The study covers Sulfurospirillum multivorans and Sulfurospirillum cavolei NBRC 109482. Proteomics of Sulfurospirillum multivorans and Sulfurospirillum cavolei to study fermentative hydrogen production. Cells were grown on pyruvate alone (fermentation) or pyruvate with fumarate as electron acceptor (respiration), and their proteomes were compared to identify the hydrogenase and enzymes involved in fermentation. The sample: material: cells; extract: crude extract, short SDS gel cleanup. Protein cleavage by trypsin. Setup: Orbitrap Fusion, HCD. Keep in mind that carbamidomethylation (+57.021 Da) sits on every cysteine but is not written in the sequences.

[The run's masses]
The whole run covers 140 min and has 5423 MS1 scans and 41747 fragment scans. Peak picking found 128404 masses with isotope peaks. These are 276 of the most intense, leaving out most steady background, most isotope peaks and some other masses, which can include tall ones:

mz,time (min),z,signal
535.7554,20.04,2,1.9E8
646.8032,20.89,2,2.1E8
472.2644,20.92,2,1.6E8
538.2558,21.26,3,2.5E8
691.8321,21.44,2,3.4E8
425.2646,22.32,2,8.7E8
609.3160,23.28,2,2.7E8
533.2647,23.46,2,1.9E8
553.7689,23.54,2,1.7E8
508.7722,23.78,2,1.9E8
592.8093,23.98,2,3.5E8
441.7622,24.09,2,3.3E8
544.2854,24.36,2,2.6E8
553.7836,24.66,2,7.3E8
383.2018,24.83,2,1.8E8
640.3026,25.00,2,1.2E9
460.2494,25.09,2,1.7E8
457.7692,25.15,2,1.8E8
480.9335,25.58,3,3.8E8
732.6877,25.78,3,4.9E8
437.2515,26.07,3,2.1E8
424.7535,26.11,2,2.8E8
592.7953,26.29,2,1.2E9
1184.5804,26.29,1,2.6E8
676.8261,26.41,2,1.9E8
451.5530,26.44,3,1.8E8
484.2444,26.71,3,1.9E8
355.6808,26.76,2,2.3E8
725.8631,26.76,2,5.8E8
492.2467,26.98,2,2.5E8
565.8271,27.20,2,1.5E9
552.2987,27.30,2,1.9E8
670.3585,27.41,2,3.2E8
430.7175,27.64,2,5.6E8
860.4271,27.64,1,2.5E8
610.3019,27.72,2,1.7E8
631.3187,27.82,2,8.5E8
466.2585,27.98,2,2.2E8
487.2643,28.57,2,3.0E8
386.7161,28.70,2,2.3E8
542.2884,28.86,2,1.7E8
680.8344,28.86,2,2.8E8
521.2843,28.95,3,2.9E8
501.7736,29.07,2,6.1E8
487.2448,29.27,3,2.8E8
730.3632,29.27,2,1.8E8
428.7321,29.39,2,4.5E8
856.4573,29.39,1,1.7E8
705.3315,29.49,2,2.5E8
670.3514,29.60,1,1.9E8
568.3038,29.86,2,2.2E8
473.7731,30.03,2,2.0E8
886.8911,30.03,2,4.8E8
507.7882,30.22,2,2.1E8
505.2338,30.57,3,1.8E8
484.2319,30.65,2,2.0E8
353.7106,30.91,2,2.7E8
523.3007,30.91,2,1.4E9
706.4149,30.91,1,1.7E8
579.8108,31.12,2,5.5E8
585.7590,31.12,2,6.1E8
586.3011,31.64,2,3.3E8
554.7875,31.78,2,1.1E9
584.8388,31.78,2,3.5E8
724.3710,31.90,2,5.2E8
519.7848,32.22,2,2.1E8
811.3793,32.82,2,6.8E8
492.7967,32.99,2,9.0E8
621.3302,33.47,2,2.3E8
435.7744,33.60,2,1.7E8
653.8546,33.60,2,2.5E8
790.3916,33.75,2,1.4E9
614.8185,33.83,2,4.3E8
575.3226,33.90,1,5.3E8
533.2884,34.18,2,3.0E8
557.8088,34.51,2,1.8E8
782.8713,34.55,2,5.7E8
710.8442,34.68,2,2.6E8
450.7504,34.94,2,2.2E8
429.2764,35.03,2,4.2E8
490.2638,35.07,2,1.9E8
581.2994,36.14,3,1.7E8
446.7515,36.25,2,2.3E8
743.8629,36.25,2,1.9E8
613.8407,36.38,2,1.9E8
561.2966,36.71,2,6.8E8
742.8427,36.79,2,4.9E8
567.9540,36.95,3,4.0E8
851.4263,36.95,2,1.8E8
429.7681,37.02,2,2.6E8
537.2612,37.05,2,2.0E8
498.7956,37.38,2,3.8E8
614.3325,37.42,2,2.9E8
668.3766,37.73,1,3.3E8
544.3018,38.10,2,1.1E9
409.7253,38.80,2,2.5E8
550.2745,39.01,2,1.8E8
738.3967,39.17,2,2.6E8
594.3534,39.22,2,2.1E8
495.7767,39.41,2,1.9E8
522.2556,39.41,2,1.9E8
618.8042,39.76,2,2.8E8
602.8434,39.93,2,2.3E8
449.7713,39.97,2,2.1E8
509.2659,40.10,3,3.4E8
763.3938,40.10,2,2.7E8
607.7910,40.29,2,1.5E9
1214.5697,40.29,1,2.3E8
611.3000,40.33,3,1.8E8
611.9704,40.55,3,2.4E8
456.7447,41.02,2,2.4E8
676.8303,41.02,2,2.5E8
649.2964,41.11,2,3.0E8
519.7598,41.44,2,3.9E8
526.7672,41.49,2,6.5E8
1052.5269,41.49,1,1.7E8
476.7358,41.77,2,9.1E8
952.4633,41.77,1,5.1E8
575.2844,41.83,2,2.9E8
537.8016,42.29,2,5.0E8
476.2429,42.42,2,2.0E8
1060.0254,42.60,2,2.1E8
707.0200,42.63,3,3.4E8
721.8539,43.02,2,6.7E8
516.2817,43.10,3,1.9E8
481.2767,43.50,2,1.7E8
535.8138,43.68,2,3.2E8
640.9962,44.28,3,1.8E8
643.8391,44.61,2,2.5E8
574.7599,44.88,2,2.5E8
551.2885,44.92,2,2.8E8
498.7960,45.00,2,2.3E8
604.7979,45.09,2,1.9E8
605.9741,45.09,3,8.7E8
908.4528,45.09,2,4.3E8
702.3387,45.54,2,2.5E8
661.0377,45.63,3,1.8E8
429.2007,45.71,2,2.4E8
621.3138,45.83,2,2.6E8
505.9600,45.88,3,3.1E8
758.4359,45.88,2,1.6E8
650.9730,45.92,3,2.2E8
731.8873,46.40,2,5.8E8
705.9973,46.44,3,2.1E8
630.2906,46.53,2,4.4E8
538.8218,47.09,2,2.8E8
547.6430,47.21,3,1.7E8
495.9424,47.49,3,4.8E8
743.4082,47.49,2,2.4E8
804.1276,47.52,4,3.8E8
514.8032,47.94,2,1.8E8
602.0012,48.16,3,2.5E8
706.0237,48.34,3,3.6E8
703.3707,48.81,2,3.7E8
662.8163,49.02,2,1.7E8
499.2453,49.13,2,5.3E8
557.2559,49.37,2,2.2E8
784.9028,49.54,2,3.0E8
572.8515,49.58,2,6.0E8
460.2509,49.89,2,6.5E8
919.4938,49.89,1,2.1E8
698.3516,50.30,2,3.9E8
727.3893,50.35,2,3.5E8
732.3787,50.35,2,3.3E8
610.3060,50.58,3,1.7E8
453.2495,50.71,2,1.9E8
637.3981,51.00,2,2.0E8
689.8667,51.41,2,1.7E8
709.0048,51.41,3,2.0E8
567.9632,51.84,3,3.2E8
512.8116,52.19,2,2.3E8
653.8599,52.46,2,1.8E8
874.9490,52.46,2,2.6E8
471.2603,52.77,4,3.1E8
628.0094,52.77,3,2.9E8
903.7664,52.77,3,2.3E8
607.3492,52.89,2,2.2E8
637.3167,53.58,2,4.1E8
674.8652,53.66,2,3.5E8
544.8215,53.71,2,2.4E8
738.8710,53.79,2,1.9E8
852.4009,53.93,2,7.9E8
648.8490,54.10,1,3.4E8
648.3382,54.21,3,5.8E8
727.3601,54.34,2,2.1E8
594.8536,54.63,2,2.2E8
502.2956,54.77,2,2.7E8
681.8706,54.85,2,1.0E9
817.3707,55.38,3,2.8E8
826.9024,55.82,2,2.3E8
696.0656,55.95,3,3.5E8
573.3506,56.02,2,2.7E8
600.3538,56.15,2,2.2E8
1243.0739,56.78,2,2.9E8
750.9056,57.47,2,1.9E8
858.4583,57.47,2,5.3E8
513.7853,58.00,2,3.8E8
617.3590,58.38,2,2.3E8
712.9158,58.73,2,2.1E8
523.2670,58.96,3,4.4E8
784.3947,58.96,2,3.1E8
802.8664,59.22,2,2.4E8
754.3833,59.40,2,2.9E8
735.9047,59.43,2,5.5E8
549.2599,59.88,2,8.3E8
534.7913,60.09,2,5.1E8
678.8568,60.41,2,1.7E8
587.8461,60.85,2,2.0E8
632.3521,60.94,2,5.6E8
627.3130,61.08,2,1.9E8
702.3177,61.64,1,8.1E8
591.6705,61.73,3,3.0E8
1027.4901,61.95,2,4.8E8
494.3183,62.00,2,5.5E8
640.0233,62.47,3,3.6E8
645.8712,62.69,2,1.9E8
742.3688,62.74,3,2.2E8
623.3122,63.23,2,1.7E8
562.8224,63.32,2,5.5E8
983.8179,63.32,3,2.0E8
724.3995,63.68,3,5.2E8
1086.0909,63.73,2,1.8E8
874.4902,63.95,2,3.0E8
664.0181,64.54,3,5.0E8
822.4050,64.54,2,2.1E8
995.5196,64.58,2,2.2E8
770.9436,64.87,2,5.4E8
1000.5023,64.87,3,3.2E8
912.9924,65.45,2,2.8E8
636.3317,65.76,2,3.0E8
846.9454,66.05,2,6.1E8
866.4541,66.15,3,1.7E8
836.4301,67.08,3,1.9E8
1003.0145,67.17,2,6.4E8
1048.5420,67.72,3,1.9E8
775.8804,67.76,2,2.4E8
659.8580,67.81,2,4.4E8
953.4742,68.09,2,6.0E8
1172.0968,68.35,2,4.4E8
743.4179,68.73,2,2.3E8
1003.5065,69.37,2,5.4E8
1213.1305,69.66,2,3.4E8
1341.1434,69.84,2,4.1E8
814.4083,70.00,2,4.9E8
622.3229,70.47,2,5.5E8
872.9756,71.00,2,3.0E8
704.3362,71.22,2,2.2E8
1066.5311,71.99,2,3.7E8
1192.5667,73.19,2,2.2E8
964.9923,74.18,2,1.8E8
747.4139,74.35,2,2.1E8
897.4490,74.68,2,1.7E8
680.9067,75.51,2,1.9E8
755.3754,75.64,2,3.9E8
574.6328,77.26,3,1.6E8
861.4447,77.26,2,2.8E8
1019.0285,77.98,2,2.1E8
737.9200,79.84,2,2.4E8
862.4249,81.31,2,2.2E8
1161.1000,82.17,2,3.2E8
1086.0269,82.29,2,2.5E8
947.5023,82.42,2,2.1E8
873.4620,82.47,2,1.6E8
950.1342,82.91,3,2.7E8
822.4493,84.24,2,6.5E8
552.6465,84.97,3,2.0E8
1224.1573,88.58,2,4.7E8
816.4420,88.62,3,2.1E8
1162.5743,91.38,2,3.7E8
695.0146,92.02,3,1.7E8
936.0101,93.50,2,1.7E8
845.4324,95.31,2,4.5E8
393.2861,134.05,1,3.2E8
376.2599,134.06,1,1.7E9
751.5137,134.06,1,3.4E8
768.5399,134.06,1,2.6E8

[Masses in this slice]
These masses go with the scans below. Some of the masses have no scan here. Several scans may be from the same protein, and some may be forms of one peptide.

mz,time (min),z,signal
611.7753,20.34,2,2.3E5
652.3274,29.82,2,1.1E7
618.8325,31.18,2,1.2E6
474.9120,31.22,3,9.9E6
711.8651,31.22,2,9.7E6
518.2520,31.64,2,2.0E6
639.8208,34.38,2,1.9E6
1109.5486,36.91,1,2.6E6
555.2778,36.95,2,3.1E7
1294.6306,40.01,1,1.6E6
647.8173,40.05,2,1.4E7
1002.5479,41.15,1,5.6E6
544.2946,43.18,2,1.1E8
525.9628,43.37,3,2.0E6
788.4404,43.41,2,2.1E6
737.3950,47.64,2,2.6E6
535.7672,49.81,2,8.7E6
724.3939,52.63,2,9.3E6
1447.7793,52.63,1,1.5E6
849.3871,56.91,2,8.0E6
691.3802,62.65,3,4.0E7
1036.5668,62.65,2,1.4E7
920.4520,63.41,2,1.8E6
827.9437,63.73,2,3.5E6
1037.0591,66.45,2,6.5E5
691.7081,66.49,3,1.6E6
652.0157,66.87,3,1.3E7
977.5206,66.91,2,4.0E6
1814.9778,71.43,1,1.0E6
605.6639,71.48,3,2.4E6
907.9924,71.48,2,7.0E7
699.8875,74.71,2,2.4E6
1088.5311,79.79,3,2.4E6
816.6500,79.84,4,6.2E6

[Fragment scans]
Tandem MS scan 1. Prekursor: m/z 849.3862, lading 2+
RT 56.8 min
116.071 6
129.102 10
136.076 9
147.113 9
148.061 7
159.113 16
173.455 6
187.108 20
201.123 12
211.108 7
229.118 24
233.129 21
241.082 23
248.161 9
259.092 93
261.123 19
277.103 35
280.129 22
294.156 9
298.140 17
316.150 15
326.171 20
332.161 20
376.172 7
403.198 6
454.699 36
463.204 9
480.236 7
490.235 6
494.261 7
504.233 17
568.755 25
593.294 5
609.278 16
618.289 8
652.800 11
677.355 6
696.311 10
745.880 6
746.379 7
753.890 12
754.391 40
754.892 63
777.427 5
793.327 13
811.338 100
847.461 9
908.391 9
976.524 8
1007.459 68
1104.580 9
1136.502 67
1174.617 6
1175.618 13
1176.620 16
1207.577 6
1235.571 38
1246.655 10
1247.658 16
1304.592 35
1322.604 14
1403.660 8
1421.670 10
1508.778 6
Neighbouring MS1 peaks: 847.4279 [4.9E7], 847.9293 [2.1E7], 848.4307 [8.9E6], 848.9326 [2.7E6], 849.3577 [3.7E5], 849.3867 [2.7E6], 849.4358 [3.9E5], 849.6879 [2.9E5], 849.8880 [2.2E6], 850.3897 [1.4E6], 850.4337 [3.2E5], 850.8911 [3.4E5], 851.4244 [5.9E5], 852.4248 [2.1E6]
Best hit: HGVWESDPVEVSVEE - 99%
Assigned peaks: 148.061 y1, 277.103 y2, 376.172 y3, 463.204 y4, 294.156 b3, 480.236 b4, 609.278 b5, 696.311 b6, 811.338 b7, 908.391 b8, 454.699 b8++, 1007.459 b9, 504.233 b9++, 1136.502 b10, 568.755 b10++, 1235.571 b11, 618.289 b11++, 1322.604 b12, 1421.670 b13, 259.092 y2-H2O, 793.327 b7-H2O, 1304.592 b12-H2O, 652.800 b12-H2O++, 1403.660 b13-H2O, 1207.577 a11, 159.113 int VS-CO, 187.108 int VS, 201.123 int VE-CO, 211.108 int VE-H2O, 229.118 int VE, 298.140 int EVS-H2O, 316.150 int EVS, 326.171 int PVE

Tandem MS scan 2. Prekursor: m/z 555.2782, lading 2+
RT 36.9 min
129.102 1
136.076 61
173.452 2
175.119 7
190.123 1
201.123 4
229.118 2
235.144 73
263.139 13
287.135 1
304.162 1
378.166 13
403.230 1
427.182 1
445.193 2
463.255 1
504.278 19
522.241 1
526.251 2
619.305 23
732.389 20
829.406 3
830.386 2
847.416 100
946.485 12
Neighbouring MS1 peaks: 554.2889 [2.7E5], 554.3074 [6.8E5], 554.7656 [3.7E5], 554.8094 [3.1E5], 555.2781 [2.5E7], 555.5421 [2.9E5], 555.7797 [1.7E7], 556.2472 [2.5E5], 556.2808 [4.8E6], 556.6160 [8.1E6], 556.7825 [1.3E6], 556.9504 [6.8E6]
Best hit: YVDIDTVER - 99%
Assigned peaks: 175.119 y1, 304.162 y2, 403.230 y3, 504.278 y4, 619.305 y5, 732.389 y6, 847.416 y7, 946.485 y8, 263.139 b2, 378.166 b3, 287.135 y2-NH3, 829.406 y7-H2O, 830.386 y7-NH3, 235.144 a2, 201.123 int TV, 229.118 int DI, 445.193 int DIDT, 136.076 Imm-Y

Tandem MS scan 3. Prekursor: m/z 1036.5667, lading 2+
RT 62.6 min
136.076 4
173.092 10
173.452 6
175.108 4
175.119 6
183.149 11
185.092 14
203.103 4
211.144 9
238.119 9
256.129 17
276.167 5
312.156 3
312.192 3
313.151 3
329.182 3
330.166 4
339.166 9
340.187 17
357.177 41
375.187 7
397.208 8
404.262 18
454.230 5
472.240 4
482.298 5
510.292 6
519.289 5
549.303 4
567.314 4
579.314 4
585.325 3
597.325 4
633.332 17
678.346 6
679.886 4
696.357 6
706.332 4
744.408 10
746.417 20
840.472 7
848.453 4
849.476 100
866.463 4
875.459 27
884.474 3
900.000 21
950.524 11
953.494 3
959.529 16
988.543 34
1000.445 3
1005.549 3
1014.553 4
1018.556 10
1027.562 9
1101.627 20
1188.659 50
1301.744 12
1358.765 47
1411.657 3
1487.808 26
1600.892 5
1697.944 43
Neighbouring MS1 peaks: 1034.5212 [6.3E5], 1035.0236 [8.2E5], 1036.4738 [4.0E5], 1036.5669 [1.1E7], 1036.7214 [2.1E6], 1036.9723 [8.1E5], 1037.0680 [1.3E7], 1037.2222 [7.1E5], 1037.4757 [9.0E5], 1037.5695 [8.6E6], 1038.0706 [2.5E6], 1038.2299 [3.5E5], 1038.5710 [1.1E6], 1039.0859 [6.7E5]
Best hit: ATTTPIEGLSLLEINDKTR - 99%
Assigned peaks: 175.119 y1, 276.167 y2, 404.262 y3, 519.289 y4, 633.332 y5, 746.417 y6, 875.459 y7, 988.543 y8, 1101.627 y9, 1188.659 y10, 1301.744 y11, 1358.765 y12, 679.886 y12++, 1487.808 y13, 744.408 y13++, 1600.892 y14, 1697.944 y15, 849.476 y15++, 900.000 y16++, 950.524 y17++, 173.092 b2, 375.187 b4, 472.240 b5, 585.325 b6, 884.474 b9, 840.472 y15-H2O++, 256.129 b3-H2O, 357.177 b4-H2O, 454.230 b5-H2O, 567.314 b6-H2O, 696.357 b7-H2O, 866.463 b9-H2O, 953.494 b10-H2O, 1027.562 p-H2O++, 175.108 int TT-CO, 183.149 int PI-CO, 185.092 int TT-H2O, 203.103 int TT, 211.144 int PI, 312.192 int TPI, 340.187 int PIE, 397.208 int PIEG, 510.292 int PIEGL, 597.325 int PIEGLS

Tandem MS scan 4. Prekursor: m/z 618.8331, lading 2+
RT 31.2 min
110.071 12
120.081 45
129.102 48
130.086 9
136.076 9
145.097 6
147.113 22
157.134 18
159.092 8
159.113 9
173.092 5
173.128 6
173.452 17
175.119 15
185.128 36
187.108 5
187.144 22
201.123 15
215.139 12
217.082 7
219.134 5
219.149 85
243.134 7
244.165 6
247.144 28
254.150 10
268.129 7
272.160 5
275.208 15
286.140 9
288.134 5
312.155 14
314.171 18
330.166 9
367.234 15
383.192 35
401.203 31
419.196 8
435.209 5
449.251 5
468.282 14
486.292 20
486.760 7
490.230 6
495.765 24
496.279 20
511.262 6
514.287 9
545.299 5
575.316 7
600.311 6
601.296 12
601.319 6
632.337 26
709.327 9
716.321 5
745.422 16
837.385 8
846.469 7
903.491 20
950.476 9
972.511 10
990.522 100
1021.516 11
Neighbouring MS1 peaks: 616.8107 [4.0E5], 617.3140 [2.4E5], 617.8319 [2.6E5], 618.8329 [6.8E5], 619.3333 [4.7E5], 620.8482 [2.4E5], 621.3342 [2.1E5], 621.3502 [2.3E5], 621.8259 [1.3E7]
Best hit: FVSGTLGGQDKK - 99%
Assigned peaks: 147.113 y1, 275.208 y2, 575.316 y5, 632.337 y6, 745.422 y7, 846.469 y8, 903.491 y9, 990.522 y10, 495.765 y10++, 545.299 y11++, 247.144 b2, 129.102 y1-H2O, 130.086 y1-NH3, 972.511 y10-H2O, 486.760 y10-H2O++, 219.149 a2, 159.113 int VS-CO, 187.108 int VS, 187.144 int TL-CO, 215.139 int TL, 254.150 int GTL-H2O, 272.160 int GTL, 120.081 Imm-F

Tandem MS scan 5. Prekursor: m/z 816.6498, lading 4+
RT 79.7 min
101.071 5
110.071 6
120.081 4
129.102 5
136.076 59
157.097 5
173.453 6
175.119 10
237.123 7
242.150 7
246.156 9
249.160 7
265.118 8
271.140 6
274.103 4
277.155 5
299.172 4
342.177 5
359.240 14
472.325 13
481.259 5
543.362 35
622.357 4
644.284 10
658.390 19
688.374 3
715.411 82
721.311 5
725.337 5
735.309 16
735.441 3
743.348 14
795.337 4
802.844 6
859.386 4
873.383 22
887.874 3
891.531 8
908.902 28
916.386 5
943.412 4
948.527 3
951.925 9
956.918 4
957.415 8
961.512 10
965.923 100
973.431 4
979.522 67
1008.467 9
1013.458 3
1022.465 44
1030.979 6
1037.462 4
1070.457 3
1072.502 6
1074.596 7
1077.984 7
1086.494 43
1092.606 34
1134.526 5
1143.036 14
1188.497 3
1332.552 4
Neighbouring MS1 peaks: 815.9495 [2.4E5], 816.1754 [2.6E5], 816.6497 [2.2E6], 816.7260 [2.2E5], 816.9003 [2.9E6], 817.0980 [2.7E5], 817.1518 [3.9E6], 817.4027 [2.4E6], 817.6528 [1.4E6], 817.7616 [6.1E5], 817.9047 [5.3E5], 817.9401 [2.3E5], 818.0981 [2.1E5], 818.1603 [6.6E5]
Best hit: VGNAYTHPDDFDHYIANIQLYTGDALLAR - 99%
Assigned peaks: 175.119 y1, 246.156 y2, 359.240 y3, 472.325 y4, 543.362 y5, 658.390 y6, 715.411 y7, 979.522 y9, 1092.606 y10, 157.097 b2, 271.140 b3, 342.177 b4, 743.348 b7, 1070.457 b10, 1332.552 b12, 735.309 b13++, 873.383 b15++, 908.902 b16++, 965.923 b17++, 644.284 b17+++, 1022.465 b18++, 1086.494 b19++, 1143.036 b20++, 961.512 y9-H2O, 481.259 y9-H2O++, 1074.596 y10-H2O, 725.337 b7-H2O, 956.918 b17-H2O++, 957.415 b17-NH3++, 1013.458 b18-H2O++, 1077.984 b19-NH3++, 1134.526 b20-NH3++, 129.102 a2, 237.123 int YT-CO, 242.150 int IQ, 249.160 int YI-CO, 265.118 int YT, 274.103 int TGD, 277.155 int YI, 299.172 int IAN, 101.071 Imm-Q, 110.071 Imm-H, 120.081 Imm-F, 136.076 Imm-Y

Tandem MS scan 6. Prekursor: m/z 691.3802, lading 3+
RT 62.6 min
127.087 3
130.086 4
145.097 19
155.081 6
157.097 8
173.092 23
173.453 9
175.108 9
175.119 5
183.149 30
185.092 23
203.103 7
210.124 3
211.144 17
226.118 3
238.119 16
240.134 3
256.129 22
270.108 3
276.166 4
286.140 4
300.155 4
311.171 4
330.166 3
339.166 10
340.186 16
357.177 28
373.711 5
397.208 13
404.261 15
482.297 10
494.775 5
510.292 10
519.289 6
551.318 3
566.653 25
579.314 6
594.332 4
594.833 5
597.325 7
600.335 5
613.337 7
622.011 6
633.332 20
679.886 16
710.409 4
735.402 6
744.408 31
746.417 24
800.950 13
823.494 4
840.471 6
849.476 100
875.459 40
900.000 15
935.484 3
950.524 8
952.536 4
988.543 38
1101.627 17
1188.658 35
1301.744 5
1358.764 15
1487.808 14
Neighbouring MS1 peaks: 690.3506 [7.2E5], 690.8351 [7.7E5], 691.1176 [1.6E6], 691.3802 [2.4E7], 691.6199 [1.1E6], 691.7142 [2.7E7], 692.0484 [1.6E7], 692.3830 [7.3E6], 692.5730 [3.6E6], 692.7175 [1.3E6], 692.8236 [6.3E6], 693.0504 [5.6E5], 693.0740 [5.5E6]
The same neutral mass as scan 3, in a different charge state and at about the same time. The peaks in common include scan 3's y11, y12, y12++, y13, y13++, y15++, y16++ and y17++.
Best hit: ATTTPIEGLSLLEINDKTR - 99%
Assigned peaks: 175.119 y1, 276.166 y2, 404.261 y3, 519.289 y4, 633.332 y5, 746.417 y6, 373.711 y6++, 875.459 y7, 988.543 y8, 494.775 y8++, 1101.627 y9, 551.318 y9++, 1188.658 y10, 594.833 y10++, 1301.744 y11, 1358.764 y12, 679.886 y12++, 1487.808 y13, 744.408 y13++, 800.950 y14++, 849.476 y15++, 900.000 y16++, 600.335 y16+++, 950.524 y17++, 173.092 b2, 735.402 y13-H2O++, 840.471 y15-H2O++, 155.081 b2-H2O, 256.129 b3-H2O, 357.177 b4-H2O, 145.097 a2, 175.108 int TT-CO, 183.149 int PI-CO, 185.092 int TT-H2O, 203.103 int TT, 211.144 int PI, 300.155 int TTP, 340.186 int PIE, 397.208 int PIEG, 510.292 int PIEGL, 597.325 int PIEGLS

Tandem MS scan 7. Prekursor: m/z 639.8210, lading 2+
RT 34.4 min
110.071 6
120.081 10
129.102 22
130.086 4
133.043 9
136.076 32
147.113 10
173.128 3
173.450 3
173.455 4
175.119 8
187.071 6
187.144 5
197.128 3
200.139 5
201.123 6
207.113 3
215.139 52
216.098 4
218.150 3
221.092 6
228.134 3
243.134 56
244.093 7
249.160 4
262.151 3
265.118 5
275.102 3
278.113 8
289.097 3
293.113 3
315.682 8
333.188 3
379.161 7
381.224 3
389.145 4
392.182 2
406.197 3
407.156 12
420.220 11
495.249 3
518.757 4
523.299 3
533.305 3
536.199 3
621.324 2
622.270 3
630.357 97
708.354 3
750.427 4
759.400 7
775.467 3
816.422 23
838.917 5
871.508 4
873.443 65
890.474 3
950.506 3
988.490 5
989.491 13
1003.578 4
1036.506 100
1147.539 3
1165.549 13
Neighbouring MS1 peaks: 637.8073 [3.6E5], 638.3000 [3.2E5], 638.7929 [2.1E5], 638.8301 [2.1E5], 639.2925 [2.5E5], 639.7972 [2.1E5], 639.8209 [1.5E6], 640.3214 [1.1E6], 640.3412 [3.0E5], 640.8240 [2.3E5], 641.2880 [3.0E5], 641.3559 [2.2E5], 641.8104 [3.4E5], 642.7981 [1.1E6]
Best hit: IEYGGEPISASR - 99%
Assigned peaks: 175.119 y1, 262.151 y2, 333.188 y3, 420.220 y4, 533.305 y5, 630.357 y6, 315.682 y6++, 759.400 y7, 816.422 y8, 873.443 y9, 1036.506 y10, 518.757 y10++, 1165.549 y11, 243.134 b2, 406.197 b3, 1147.539 y11-H2O, 215.139 a2, 173.128 int IS-CO, 187.071 int GE, 201.123 int IS, 221.092 int YG, 244.093 int GGE, 265.118 int EY-CO, 275.102 int EY-H2O, 278.113 int YGG, 293.113 int EY, 407.156 int EYGG, 136.076 Imm-Y

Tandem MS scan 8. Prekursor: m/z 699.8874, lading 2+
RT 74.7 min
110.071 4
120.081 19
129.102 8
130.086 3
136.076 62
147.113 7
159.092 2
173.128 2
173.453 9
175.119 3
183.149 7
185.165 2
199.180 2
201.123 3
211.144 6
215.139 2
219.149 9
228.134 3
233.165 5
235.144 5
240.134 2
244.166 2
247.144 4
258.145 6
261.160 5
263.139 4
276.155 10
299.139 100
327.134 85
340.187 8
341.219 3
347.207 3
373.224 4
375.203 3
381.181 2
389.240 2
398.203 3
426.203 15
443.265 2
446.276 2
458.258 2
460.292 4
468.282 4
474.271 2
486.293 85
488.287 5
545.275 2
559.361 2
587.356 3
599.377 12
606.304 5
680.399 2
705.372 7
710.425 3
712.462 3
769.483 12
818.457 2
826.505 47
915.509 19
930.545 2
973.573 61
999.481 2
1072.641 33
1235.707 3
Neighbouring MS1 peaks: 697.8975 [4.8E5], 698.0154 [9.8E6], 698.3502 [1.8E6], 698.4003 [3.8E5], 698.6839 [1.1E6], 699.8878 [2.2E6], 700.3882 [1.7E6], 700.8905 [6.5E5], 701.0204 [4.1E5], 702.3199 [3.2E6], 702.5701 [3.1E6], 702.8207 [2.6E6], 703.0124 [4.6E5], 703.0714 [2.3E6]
Best hit: YYVFGGLLPIEK - 99%
Assigned peaks: 147.113 y1, 276.155 y2, 389.240 y3, 486.293 y4, 599.377 y5, 712.462 y6, 769.483 y7, 826.505 y8, 973.573 y9, 1072.641 y10, 1235.707 y11, 327.134 b2, 426.203 b3, 129.102 y1-H2O, 130.086 y1-NH3, 258.145 y2-H2O, 468.282 y4-H2O, 299.139 a2, 398.203 a3, 183.149 int LP-CO, 211.144 int LP, 219.149 int VF-CO, 228.134 int GGL, 235.144 int YV-CO, 247.144 int VF, 263.139 int YV, 340.187 int PIE, 341.219 int GGLL, 375.203 int FGGL, 120.081 Imm-F, 136.076 Imm-Y

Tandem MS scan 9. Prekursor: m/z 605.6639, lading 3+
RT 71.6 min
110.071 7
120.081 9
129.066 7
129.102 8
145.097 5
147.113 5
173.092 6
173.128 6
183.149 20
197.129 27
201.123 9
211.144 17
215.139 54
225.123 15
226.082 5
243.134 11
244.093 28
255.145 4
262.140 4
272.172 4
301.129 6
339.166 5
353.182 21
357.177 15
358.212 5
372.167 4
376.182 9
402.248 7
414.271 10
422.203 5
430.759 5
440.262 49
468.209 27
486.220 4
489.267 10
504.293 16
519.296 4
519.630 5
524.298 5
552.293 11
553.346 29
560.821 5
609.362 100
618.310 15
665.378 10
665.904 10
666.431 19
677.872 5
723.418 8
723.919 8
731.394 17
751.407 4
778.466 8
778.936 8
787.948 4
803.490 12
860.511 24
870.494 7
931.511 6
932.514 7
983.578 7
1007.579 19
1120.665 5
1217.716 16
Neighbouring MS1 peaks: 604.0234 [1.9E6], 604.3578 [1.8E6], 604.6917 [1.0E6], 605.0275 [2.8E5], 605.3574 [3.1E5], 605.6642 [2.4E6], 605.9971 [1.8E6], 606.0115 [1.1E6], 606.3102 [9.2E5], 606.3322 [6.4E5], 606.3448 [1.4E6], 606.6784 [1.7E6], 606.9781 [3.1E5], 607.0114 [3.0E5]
Compared with scan 6, the neutral mass is about 257.15 Da lighter. The peaks in common include that scan's b2. Shifted by that mass: scan 6's y3 to 147.113 (y1 here), y4 to 262.140 (y2 here), y5 to 376.182 (y3 here), y6 to 489.267 (y4 here), y7 to 618.310 (y5 here).
Best hit: ATTTPIEGLSLLEINDK - 90%
Assigned peaks: 147.113 y1, 262.140 y2, 376.182 y3, 489.267 y4, 618.310 y5, 731.394 y6, 931.511 y8, 173.092 b2, 129.102 y1-H2O, 357.177 b4-H2O, 145.097 a2, 932.514 y8 M+1
Looks chimeric with: EIQDIPLFGHIIPAPR/3 at m/z 606.01, with 243.134 b2, 272.172 y2, 440.262 y4, 486.220 b4, 553.346 y5, 666.431 y6, 803.490 y7, 860.511 y8, 1007.579 y9, 1120.665 y10, 1217.716 y11

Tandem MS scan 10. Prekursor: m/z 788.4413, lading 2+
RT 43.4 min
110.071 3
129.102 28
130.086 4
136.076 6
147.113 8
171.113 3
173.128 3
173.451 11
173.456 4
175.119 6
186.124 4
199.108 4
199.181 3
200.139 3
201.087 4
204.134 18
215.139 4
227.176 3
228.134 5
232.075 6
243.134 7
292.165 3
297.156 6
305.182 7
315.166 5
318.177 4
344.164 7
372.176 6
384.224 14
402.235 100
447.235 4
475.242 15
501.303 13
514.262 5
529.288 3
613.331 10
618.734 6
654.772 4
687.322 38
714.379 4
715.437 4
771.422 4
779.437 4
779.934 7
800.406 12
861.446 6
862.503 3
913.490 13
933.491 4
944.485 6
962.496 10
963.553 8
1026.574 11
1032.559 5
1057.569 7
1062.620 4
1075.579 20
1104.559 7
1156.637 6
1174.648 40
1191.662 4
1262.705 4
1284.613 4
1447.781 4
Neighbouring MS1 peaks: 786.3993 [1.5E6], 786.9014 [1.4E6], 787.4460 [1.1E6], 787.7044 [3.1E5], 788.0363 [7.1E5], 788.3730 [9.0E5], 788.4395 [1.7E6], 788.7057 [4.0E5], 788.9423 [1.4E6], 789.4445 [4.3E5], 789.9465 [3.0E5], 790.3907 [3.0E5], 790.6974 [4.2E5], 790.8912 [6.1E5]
Best hit: KGQAEVTFTIVPTGK - 99%
Assigned peaks: 147.113 y1, 204.134 y2, 305.182 y3, 402.235 y4, 501.303 y5, 715.437 y7, 862.503 y8, 963.553 y9, 1062.620 y10, 1191.662 y11, 1262.705 y12, 1447.781 y14, 186.124 b2, 514.262 b5, 613.331 b6, 714.379 b7, 861.446 b8, 962.496 b9, 1075.579 b10, 1174.648 b11, 129.102 y1-H2O, 130.086 y1-NH3, 384.224 y4-H2O, 297.156 b3-NH3, 944.485 b9-H2O, 1057.569 b10-H2O, 529.288 b10-H2O++, 1156.637 b11-H2O, 779.437 p-H2O++, 779.934 p-NH3++, 171.113 int PT-CO, 199.108 int PT, 201.087 int AE, 215.139 int TI

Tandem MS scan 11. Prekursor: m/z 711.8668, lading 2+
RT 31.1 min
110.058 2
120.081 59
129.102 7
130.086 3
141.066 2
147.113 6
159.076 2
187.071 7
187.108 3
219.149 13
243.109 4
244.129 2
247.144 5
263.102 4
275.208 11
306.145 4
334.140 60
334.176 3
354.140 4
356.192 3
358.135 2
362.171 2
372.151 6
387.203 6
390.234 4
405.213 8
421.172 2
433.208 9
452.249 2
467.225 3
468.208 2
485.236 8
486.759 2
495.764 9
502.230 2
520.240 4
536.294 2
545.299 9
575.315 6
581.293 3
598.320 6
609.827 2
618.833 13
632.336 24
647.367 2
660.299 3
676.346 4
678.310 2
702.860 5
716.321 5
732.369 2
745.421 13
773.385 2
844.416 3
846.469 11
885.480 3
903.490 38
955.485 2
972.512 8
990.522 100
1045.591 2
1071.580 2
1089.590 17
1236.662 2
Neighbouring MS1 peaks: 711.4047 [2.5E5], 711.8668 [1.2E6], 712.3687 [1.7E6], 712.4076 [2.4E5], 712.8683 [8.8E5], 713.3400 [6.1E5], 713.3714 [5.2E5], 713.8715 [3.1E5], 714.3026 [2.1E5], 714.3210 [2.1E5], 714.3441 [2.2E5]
Against scan 4, this peptide measures about 186.07 Da heavier. Recurring here: scan 4's y5, y6, y7, y8, y9, y10, y10++ and y11++. Moved by the same mass: that scan's b2 to 433.208 (b4 here).
Best hit: ADFVSGTLGGQDKK - 99%
Assigned peaks: 147.113 y1, 275.208 y2, 390.234 y3, 575.315 y5, 632.336 y6, 745.421 y7, 846.469 y8, 903.490 y9, 452.249 y9++, 990.522 y10, 495.764 y10++, 1089.590 y11, 545.299 y11++, 1236.662 y12, 618.833 y12++, 676.346 y13++, 187.071 b2, 334.140 b3, 433.208 b4, 520.240 b5, 678.310 b7, 129.102 y1-H2O, 130.086 y1-NH3, 885.480 y9-H2O, 972.512 y10-H2O, 486.759 y10-H2O++, 1071.580 y11-H2O, 536.294 y11-H2O++, 609.827 y12-H2O++, 502.230 b5-H2O, 660.299 b7-H2O, 773.385 b8-H2O, 159.076 a2, 306.145 a3, 405.213 a4, 702.860 p-H2O++, 187.108 int VS, 219.149 int FV-CO, 243.109 int GGQ, 244.129 int DK, 247.144 int FV, 263.102 int DF, 334.176 int FVS, 356.192 int LGGQ, 358.135 int GGQD, 362.171 int DFV, 120.081 Imm-F

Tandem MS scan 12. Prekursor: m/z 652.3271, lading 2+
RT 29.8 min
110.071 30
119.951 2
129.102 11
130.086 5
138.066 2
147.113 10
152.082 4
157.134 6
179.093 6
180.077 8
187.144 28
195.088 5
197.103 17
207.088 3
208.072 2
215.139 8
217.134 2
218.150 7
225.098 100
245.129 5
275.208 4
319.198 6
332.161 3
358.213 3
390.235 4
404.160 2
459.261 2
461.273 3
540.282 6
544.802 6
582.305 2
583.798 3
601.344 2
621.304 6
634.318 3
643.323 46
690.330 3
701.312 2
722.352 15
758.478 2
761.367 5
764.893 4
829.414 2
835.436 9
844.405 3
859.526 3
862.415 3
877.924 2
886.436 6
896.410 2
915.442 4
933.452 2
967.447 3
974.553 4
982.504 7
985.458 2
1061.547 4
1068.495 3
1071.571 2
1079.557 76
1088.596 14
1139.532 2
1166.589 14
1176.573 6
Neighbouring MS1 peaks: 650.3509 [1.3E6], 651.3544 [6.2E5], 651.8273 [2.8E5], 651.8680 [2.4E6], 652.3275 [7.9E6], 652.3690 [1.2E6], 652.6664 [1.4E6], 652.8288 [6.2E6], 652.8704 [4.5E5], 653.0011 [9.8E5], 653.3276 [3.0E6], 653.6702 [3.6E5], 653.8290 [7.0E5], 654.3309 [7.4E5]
Best hit: HSPFITCAATAK - 99%
Assigned peaks: 147.113 y1, 218.150 y2, 319.198 y3, 390.235 y4, 461.273 y5, 621.304 y6, 722.352 y7, 835.436 y8, 982.504 y9, 1079.557 y10, 540.282 y10++, 1166.589 y11, 583.798 y11++, 225.098 b2, 582.305 b5, 985.458 b9, 129.102 y1-H2O, 130.086 y1-NH3, 1061.547 y10-H2O, 207.088 b2-H2O, 896.410 b8-H2O, 967.447 b9-H2O, 1068.495 b10-H2O, 1139.532 b11-H2O, 197.103 a2, 643.323 p-H2O++, 217.134 int PF-CO, 245.129 int PF, 332.161 int SPF, 358.213 int PFI, 404.160 int TCAA, 459.261 int PFIT, 690.330 int PFITCA, 110.071 Imm-H
Looks chimeric with: TLNDTEQLIKK/2 at m/z 651.87, with 215.139 b2, 275.208 y2, 758.478 y6, 859.526 y7, 915.442 b8, 974.553 y8, 1088.596 y9

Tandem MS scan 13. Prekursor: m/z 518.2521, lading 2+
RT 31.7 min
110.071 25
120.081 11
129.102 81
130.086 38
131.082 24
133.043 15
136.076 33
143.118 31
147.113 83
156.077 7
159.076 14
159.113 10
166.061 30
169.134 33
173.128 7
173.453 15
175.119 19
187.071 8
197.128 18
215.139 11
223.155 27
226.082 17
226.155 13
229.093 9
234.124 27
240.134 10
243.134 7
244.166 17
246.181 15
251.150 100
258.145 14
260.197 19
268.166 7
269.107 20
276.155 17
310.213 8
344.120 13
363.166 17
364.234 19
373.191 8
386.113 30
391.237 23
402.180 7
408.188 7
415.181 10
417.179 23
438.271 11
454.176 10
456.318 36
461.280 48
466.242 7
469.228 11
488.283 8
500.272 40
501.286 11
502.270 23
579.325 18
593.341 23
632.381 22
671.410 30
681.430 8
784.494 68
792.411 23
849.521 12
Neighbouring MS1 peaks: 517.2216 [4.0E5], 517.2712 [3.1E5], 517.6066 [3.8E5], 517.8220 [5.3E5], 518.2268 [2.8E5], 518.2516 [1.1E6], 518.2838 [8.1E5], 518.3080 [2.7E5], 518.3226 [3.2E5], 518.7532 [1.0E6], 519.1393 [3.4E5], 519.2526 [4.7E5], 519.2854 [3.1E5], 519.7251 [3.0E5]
Best hit: ENCIQMIK - 99%
Assigned peaks: 147.113 y1, 260.197 y2, 391.237 y3, 632.381 y5, 792.411 y6, 129.102 y1-H2O, 130.086 y1-NH3, 501.286 y4-H2O, 502.270 y4-NH3, 226.082 b2-H2O, 386.113 b3-H2O, 133.043 Imm-C(cam)

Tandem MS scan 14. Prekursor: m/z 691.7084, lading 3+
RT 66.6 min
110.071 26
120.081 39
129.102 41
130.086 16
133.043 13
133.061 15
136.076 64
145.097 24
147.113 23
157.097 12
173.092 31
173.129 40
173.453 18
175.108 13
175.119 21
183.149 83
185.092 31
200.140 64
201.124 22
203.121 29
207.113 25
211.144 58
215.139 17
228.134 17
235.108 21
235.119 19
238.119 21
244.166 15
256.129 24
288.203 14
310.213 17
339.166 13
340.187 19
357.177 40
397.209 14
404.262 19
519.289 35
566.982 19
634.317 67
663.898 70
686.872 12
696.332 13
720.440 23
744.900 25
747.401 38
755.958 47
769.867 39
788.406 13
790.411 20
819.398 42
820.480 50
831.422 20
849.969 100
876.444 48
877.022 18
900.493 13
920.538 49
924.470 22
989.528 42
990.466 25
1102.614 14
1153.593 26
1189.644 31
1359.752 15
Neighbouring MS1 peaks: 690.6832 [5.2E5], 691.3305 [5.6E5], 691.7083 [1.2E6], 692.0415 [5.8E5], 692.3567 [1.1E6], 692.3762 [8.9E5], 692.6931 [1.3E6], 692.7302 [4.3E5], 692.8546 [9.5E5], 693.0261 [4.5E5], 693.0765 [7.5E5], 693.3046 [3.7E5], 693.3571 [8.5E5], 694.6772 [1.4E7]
Relative to scan 3, this peptide measures about 0.98 Da heavier. Recurring here: that scan's b2, y1, y3 and y4. Shifted by that mass: scan 3's y5 to 634.317, y6 to 747.401, y7 to 876.444, y8 to 989.528, y9 to 1102.614.
Best hit: ATTTPIEGLSLLEIN[+0.9840]DKTR - 99%
Assigned peaks: 175.119 y1, 404.262 y3, 519.289 y4, 634.317 y5, 747.401 y6, 876.444 y7, 989.528 y8, 1102.614 y9, 1189.644 y10, 1359.752 y12, 744.900 y13++, 849.969 y15++, 900.493 y16++, 173.092 b2, 256.129 b3-H2O, 357.177 b4-H2O, 145.097 a2, 340.187 int PIE, 397.209 int PIEG

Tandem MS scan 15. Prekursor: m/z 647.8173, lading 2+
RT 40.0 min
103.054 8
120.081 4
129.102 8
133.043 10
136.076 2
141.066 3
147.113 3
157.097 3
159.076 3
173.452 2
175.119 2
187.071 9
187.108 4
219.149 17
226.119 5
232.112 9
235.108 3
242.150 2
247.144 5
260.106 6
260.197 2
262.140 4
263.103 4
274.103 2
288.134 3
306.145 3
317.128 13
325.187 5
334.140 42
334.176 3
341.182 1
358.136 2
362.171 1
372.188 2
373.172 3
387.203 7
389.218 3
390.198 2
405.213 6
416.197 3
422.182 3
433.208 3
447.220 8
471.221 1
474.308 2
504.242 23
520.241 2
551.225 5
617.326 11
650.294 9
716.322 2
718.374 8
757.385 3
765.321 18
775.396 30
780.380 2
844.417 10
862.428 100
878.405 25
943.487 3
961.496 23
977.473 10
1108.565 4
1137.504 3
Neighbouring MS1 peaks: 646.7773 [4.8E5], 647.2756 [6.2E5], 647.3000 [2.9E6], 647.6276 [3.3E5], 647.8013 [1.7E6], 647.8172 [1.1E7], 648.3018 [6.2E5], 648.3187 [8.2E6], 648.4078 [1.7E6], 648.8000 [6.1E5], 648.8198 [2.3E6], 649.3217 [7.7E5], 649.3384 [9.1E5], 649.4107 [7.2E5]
Against scan 11, the neutral mass is about 128.10 Da lighter. The peaks in common include that scan's b2, b3, b4, b5 and y1. Shifted by that mass: scan 11's y3 to 262.140 (y2 here), y5 to 447.220 (y4 here), y6 to 504.242 (y5 here), y7 to 617.326 (y6 here), y8 to 718.374 (y7 here).
Best hit: ADFVSGTLGGQDK - 99%
Assigned peaks: 147.113 y1, 262.140 y2, 390.198 y3, 447.220 y4, 504.242 y5, 617.326 y6, 718.374 y7, 775.396 y8, 862.428 y9, 961.496 y10, 1108.565 y11, 187.071 b2, 334.140 b3, 433.208 b4, 520.241 b5, 129.102 y1-H2O, 372.188 y3-H2O, 373.172 y3-NH3, 757.385 y8-H2O, 844.417 y9-H2O, 943.487 y10-H2O, 159.076 a2, 306.145 a3, 405.213 a4, 187.108 int VS, 219.149 int FV-CO, 235.108 int DF-CO, 247.144 int FV, 263.103 int DF, 334.176 int FVS, 358.136 int GGQD, 362.171 int DFV, 120.081 Imm-F

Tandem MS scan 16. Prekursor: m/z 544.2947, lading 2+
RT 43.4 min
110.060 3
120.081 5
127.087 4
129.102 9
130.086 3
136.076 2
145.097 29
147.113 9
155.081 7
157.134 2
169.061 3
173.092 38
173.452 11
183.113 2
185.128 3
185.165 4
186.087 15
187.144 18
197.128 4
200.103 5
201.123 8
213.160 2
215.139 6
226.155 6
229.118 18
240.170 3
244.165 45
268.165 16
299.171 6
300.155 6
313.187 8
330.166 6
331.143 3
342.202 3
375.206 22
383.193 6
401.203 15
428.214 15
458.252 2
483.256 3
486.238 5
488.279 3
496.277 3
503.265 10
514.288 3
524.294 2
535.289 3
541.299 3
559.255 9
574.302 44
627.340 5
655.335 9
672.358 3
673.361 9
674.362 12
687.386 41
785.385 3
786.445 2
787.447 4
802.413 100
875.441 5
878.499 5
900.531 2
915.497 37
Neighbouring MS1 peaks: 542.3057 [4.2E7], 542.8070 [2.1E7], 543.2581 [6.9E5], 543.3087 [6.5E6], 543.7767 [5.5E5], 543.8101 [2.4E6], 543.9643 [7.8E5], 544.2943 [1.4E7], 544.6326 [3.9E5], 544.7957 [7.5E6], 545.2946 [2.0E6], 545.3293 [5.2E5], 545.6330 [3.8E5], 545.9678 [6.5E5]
Best hit: not identified

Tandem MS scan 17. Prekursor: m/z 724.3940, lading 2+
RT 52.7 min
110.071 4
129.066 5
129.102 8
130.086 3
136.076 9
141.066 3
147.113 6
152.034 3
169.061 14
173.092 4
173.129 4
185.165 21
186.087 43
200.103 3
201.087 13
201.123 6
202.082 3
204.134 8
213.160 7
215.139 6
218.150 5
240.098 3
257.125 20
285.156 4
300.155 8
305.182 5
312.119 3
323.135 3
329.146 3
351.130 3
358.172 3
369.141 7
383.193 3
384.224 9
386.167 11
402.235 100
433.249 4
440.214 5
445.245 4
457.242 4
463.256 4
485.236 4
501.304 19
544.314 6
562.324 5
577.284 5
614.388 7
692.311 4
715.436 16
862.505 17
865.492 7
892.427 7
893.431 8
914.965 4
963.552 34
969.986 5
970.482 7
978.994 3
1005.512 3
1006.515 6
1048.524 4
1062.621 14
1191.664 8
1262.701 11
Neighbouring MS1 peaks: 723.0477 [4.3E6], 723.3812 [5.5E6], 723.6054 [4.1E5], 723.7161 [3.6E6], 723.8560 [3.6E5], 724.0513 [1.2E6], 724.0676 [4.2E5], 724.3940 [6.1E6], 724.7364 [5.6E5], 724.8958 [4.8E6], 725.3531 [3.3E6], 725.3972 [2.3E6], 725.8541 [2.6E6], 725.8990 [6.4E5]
Relative to scan 10, this peptide measures about 128.09 Da lighter. Shared peaks include scan 10's y4, y5, y7, y8, y9, y10, y11 and y12. Moved by the same mass: scan 10's b5 to 386.167 (b4 here), b6 to 485.236 (b5 here).
Best hit: GQAEVTFTIVPTGK - 99%
Assigned peaks: 147.113 y1, 204.134 y2, 305.182 y3, 402.235 y4, 501.304 y5, 614.388 y6, 715.436 y7, 862.505 y8, 963.552 y9, 1062.621 y10, 1191.664 y11, 1262.701 y12, 186.087 b2, 257.125 b3, 386.167 b4, 485.236 b5, 129.102 y1-H2O, 130.086 y1-NH3, 384.224 y4-H2O, 169.061 b2-NH3, 240.098 b3-NH3, 369.141 b4-NH3, 358.172 a4, 457.242 a5, 173.092 int AE-CO, 173.129 int VT-CO, 185.165 int IV-CO, 200.103 int QA, 201.087 int AE, 201.123 int VT, 213.160 int IV, 215.139 int TI, 300.155 int AEV, 329.146 int QAE, 463.256 int TFTI

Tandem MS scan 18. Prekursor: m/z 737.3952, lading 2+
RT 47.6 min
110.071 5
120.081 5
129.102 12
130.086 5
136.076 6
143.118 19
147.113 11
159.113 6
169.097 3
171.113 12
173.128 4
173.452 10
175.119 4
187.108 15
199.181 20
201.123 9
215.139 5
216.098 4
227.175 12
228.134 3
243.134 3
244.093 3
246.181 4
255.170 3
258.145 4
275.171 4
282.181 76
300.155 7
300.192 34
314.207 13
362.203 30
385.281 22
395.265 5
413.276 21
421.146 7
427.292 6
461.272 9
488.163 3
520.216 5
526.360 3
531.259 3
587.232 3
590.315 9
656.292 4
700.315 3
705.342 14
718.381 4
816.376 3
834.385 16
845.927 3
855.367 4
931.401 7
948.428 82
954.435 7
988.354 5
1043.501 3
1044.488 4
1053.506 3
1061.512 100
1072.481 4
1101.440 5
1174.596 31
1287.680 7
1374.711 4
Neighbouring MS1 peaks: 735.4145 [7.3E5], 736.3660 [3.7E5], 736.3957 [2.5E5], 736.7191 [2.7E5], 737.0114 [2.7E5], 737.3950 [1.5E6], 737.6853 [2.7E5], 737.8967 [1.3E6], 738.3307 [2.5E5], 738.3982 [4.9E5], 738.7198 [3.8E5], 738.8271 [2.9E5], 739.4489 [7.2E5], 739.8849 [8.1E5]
Best hit: VSLIINEDEVSQK - 99%
Assigned peaks: 147.113 y1, 275.171 y2, 362.203 y3, 461.272 y4, 590.315 y5, 705.342 y6, 834.385 y7, 948.428 y8, 1061.512 y9, 531.259 y9++, 1174.596 y10, 1287.680 y11, 1374.711 y12, 187.108 b2, 300.192 b3, 413.276 b4, 526.360 b5, 129.102 y1-H2O, 130.086 y1-NH3, 258.145 y2-NH3, 816.376 y7-H2O, 931.401 y8-NH3, 1043.501 y9-H2O, 1044.488 y9-NH3, 169.097 b2-H2O, 282.181 b3-H2O, 395.265 b4-H2O, 159.113 a2, 385.281 a4, 173.128 int SL-CO, 199.181 int LI-CO, 201.123 int SL, 216.098 int SQ, 227.175 int LI, 228.134 int IN, 244.093 int NE, 314.207 int SLI, 427.292 int SLII, 488.163 int NEDE

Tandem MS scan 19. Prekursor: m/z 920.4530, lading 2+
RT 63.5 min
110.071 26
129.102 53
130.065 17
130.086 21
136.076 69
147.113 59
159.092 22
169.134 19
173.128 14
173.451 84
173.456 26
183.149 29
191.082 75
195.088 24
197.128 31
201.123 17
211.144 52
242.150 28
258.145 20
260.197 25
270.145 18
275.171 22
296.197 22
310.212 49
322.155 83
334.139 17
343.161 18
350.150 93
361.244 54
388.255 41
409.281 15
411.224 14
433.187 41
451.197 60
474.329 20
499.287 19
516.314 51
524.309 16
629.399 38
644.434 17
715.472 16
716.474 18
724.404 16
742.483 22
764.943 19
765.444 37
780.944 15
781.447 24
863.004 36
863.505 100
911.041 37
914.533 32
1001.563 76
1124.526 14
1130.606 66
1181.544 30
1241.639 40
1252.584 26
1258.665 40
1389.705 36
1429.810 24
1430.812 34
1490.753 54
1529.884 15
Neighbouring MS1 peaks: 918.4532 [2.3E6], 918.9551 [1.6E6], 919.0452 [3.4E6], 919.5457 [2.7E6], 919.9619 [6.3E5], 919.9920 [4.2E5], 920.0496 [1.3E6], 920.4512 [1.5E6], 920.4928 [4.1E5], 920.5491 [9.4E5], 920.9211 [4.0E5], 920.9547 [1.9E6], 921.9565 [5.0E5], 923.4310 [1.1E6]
Best hit: YWTMQESGDIIQLQK - 99%
Assigned peaks: 147.113 y1, 275.171 y2, 388.255 y3, 516.314 y4, 629.399 y5, 742.483 y6, 914.533 y8, 1001.563 y9, 1130.606 y10, 1258.665 y11, 1389.705 y12, 1490.753 y13, 350.150 b2, 451.197 b3, 129.102 y1-H2O, 130.086 y1-NH3, 258.145 y2-NH3, 499.287 y4-NH3, 1241.639 y11-NH3, 433.187 b3-H2O, 322.155 a2, 242.150 int IQ, 136.076 Imm-Y, 159.092 Imm-W
Looks chimeric with: LPVVDENNKLAGLITIK/2 at m/z 919.05, with 211.144 b2, 260.197 y2, 310.212 b3, 361.244 y3, 409.281 b4, 474.329 y4, 524.309 b5, 644.434 y6, 715.472 y7

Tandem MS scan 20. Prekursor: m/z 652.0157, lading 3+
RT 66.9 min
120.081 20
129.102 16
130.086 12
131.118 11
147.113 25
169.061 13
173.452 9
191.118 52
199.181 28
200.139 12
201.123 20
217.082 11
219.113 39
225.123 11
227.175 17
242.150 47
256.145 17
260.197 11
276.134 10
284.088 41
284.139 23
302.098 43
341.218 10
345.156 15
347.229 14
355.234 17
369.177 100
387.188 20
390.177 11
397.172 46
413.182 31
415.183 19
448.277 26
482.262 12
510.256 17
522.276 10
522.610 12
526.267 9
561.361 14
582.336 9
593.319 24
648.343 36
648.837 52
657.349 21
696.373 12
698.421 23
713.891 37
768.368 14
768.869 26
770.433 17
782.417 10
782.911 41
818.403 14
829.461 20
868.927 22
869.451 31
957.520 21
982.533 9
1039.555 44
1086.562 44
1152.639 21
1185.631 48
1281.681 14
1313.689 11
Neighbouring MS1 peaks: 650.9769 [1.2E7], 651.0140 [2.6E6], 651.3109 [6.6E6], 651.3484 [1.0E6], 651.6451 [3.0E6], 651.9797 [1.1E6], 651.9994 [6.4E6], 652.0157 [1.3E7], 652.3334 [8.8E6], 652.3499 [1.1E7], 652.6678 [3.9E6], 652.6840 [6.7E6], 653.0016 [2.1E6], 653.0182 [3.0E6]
Best hit: EGDIIIQVEQMHITSLK - 99%
Assigned peaks: 147.113 y1, 260.197 y2, 347.229 y3, 448.277 y4, 561.361 y5, 698.421 y6, 829.461 y7, 957.520 y8, 1086.562 y9, 1185.631 y10, 593.319 y10++, 1313.689 y11, 657.349 y11++, 713.891 y12++, 770.433 y13++, 302.098 b3, 415.183 b4, 129.102 y1-H2O, 130.086 y1-NH3, 648.343 y11-H2O++, 648.837 y11-NH3++, 169.061 b2-H2O, 284.088 b3-H2O, 397.172 b4-H2O, 510.256 b5-H2O, 387.188 a4, 199.181 int II-CO, 201.123 int SL, 227.175 int II, 242.150 int IQ, 341.218 int IQV, 355.234 int IIQ
Looks chimeric with: FAGNPWEIGLSEAHNALK/3 at m/z 652.00, with 219.113 b2, 276.134 b3, 390.177 b4, 582.336 y5, 782.417 y7, 869.451 y8, 982.533 y9, 1039.555 y10, 1152.639 y11, 1281.681 y12

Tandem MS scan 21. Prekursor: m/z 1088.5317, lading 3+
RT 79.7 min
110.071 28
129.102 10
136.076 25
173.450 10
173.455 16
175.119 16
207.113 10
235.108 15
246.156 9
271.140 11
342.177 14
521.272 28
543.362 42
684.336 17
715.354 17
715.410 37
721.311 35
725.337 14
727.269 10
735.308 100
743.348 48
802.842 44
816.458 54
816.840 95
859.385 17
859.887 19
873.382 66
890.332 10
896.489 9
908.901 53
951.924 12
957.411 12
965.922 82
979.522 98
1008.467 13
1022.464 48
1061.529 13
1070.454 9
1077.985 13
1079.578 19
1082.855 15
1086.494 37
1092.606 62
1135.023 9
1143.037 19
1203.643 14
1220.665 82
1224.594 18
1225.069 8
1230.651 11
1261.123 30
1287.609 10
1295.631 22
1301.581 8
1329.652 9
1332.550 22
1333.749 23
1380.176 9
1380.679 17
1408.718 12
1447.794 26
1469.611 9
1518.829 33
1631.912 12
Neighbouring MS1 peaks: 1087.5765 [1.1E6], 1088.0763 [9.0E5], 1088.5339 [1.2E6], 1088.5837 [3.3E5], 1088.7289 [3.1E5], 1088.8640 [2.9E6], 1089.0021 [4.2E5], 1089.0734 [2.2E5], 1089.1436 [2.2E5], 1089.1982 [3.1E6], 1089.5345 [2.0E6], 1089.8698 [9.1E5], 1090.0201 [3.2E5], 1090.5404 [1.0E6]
The same neutral mass as scan 5, at another charge and at about the same time. Recurring here: scan 5's b19++, b20++, y1, y2, y5, y7, y9 and y10.
Best hit: VGNAYTHPDDFDHYIANIQLYTGDALLAR - 99%
Assigned peaks: 175.119 y1, 246.156 y2, 543.362 y5, 715.410 y7, 816.458 y8, 979.522 y9, 1092.606 y10, 1220.665 y11, 1333.749 y12, 1447.794 y13, 1518.829 y14, 1631.912 y15, 1261.123 y22++, 1329.652 y23++, 1380.176 y24++, 271.140 b3, 342.177 b4, 743.348 b7, 1070.454 b10, 1332.550 b12, 1469.611 b13, 735.308 b13++, 816.840 b14++, 873.382 b15++, 908.901 b16++, 965.922 b17++, 1022.464 b18++, 1086.494 b19++, 1143.037 b20++, 1203.643 y11-NH3, 725.337 b7-H2O, 957.411 b17-NH3++, 1077.985 b19-NH3++, 129.102 a2, 715.354 a7, 1082.855 p-NH3+++, 207.113 int AY-CO, 235.108 int AY, 727.269 int PDDFDH, 110.071 Imm-H, 136.076 Imm-Y, 1380.679 y24++ M+1

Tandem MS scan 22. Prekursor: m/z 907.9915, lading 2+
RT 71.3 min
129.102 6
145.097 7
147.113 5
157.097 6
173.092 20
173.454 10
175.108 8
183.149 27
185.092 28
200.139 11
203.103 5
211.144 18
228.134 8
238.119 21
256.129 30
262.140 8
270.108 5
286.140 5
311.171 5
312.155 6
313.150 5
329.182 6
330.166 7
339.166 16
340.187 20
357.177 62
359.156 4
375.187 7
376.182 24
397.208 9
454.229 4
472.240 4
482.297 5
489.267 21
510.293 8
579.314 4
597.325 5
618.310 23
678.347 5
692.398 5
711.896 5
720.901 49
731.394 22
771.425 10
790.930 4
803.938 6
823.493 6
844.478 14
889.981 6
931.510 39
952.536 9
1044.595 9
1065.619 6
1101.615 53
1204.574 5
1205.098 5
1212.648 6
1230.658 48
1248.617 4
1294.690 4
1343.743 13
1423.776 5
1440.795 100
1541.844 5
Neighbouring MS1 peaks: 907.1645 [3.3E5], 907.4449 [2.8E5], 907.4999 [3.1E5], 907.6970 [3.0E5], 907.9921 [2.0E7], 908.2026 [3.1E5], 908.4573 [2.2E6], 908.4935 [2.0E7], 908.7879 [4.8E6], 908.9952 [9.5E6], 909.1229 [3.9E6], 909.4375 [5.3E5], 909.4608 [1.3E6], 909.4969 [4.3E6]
Same neutral mass as scan 9, in a different charge state and at about the same time. Recurring here: that scan's b2, y1, y2, y3, y4, y5, y6 and y8.
Best hit: ATTTPIEGLSLLEINDK - 99%
Assigned peaks: 147.113 y1, 262.140 y2, 376.182 y3, 489.267 y4, 618.310 y5, 731.394 y6, 844.478 y7, 931.510 y8, 1044.595 y9, 1101.615 y10, 1230.658 y11, 1343.743 y12, 1440.795 y13, 720.901 y13++, 1541.844 y14, 771.425 y14++, 173.092 b2, 375.187 b4, 472.240 b5, 129.102 y1-H2O, 359.156 y3-NH3, 1212.648 y11-H2O, 1423.776 y13-NH3, 711.896 y13-H2O++, 256.129 b3-H2O, 357.177 b4-H2O, 454.229 b5-H2O, 145.097 a2, 175.108 int TT-CO, 183.149 int PI-CO, 185.092 int TT-H2O, 200.139 int IN-CO, 203.103 int TT, 211.144 int PI, 228.134 int IN, 340.187 int PIE, 397.208 int PIEG, 510.293 int PIEGL, 597.325 int PIEGLS

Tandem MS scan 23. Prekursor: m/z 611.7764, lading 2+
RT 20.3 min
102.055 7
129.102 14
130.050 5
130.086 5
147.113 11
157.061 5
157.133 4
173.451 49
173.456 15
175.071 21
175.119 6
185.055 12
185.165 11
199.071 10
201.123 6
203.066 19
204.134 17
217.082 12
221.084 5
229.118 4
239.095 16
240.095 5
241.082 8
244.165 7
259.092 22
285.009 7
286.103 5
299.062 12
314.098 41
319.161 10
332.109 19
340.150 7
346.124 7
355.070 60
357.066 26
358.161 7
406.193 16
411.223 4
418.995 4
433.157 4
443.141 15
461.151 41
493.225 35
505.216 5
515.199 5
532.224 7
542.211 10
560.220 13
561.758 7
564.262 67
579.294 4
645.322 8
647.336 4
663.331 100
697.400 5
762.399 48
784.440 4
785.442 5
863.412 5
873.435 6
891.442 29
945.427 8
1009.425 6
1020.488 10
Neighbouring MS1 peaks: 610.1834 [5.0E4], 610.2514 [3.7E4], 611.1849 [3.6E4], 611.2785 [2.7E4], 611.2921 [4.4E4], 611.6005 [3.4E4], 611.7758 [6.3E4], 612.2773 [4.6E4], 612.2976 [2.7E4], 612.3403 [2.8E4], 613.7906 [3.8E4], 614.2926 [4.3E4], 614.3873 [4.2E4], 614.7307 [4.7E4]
Best hit: DSEEVVASSDGK - 99%
Assigned peaks: 147.113 y1, 204.134 y2, 319.161 y3, 406.193 y4, 493.225 y5, 564.262 y6, 663.331 y7, 762.399 y8, 891.442 y9, 1020.488 y10, 203.066 b2, 332.109 b3, 461.151 b4, 560.220 b5, 129.102 y1-H2O, 130.086 y1-NH3, 645.322 y7-H2O, 873.435 y9-H2O, 185.055 b2-H2O, 314.098 b3-H2O, 443.141 b4-H2O, 542.211 b5-H2O, 175.071 a2, 433.157 a4, 532.224 a5, 199.071 int SE-H2O, 201.123 int EV-CO, 217.082 int SE, 229.118 int EV, 241.082 int EE-H2O, 259.092 int EE, 340.150 int EEV-H2O, 346.124 int SEE, 358.161 int EEV, 102.055 Imm-E

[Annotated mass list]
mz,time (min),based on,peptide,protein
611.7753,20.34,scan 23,DSEEVVASSDGK,Periplasmic serine endoprotease (A0AA86ALV4)
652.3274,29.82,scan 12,HSPFITCAATAK,Superoxide reductase (A0AA86DZA5)
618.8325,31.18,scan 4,FVSGTLGGQDKK,Superoxide reductase (A0AA86DZA5)
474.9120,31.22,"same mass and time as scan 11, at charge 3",ADFVSGTLGGQDKK,Superoxide reductase (A0AA86DZA5)
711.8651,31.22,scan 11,ADFVSGTLGGQDKK,Superoxide reductase (A0AA86DZA5)
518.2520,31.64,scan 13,ENCIQMIK,CRISPR-associated endoribonuclease Cas6 (A0AA86AKS9)
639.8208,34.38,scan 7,IEYGGEPISASR,citC
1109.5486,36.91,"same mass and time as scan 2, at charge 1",YVDIDTVER,Superoxide reductase (A0AA86DZA5)
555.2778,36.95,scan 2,YVDIDTVER,Superoxide reductase (A0AA86DZA5)
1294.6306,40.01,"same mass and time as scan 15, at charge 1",ADFVSGTLGGQDK,Superoxide reductase (A0AA86DZA5)
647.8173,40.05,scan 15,ADFVSGTLGGQDK,Superoxide reductase (A0AA86DZA5)
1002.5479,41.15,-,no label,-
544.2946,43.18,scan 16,no label,-
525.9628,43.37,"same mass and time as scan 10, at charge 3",KGQAEVTFTIVPTGK,Superoxide reductase (A0AA86DZA5)
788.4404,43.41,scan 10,KGQAEVTFTIVPTGK,Superoxide reductase (A0AA86DZA5)
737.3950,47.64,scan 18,VSLIINEDEVSQK,CRISPR-associated endoribonuclease Cas6 (A0AA86AKS9)
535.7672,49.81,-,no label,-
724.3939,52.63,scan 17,GQAEVTFTIVPTGK,Superoxide reductase (A0AA86DZA5)
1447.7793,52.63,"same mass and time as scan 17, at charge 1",GQAEVTFTIVPTGK,Superoxide reductase (A0AA86DZA5)
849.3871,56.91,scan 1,HGVWESDPVEVSVEE,Superoxide reductase (A0AA86DZA5)
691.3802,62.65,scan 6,ATTTPIEGLSLLEINDKTR,Periplasmic serine endoprotease (A0AA86ALV4)
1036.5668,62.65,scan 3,ATTTPIEGLSLLEINDKTR,Periplasmic serine endoprotease (A0AA86ALV4)
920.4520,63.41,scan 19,YWTMQESGDIIQLQK,CRISPR-associated endoribonuclease Cas6 (A0AA86AKS9)
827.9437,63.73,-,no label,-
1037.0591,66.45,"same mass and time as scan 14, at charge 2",ATTTPIEGLSLLEIN[+0.9840]DKTR,Periplasmic serine endoprotease (A0AA86ALV4)
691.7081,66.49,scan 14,ATTTPIEGLSLLEIN[+0.9840]DKTR,Periplasmic serine endoprotease (A0AA86ALV4)
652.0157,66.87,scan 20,EGDIIIQVEQMHITSLK,Periplasmic serine endoprotease (A0AA86ALV4)
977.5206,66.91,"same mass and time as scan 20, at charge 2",EGDIIIQVEQMHITSLK,Periplasmic serine endoprotease (A0AA86ALV4)
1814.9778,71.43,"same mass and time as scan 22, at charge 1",ATTTPIEGLSLLEINDK,Periplasmic serine endoprotease (A0AA86ALV4)
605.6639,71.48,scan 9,ATTTPIEGLSLLEINDK,Periplasmic serine endoprotease (A0AA86ALV4)
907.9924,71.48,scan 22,ATTTPIEGLSLLEINDK,Periplasmic serine endoprotease (A0AA86ALV4)
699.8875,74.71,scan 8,YYVFGGLLPIEK,CRISPR-associated endoribonuclease Cas6 (A0AA86AKS9)
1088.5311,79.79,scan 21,VGNAYTHPDDFDHYIANIQLYTGDALLAR,Superoxide reductase (A0AA86DZA5)
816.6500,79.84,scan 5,VGNAYTHPDDFDHYIANIQLYTGDALLAR,Superoxide reductase (A0AA86DZA5)

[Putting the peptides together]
- Scans 1, 2, 4, 5, 10, 11, 12, 15, 17 and 21: 9 peptides of Superoxide reductase (SMUL_1334, A0AA86DZA5). These scans cover residues 7-15, 25-36, 47-103 and 116-130 of its 130 residues.
- Scans 3, 6, 9, 14, 20, 22 and 23: 4 peptides of Periplasmic serine endoprotease (SMUL_1965, A0AA86ALV4). These scans cover residues 367-397 and 427-443 of its 473 residues.
- Scans 8, 13, 18 and 19: 4 peptides of CRISPR-associated endoribonuclease Cas6 (SMUL_1140, A0AA86AKS9). These scans cover residues 49-60, 131-145, 167-174 and 199-211 of its 238 residues.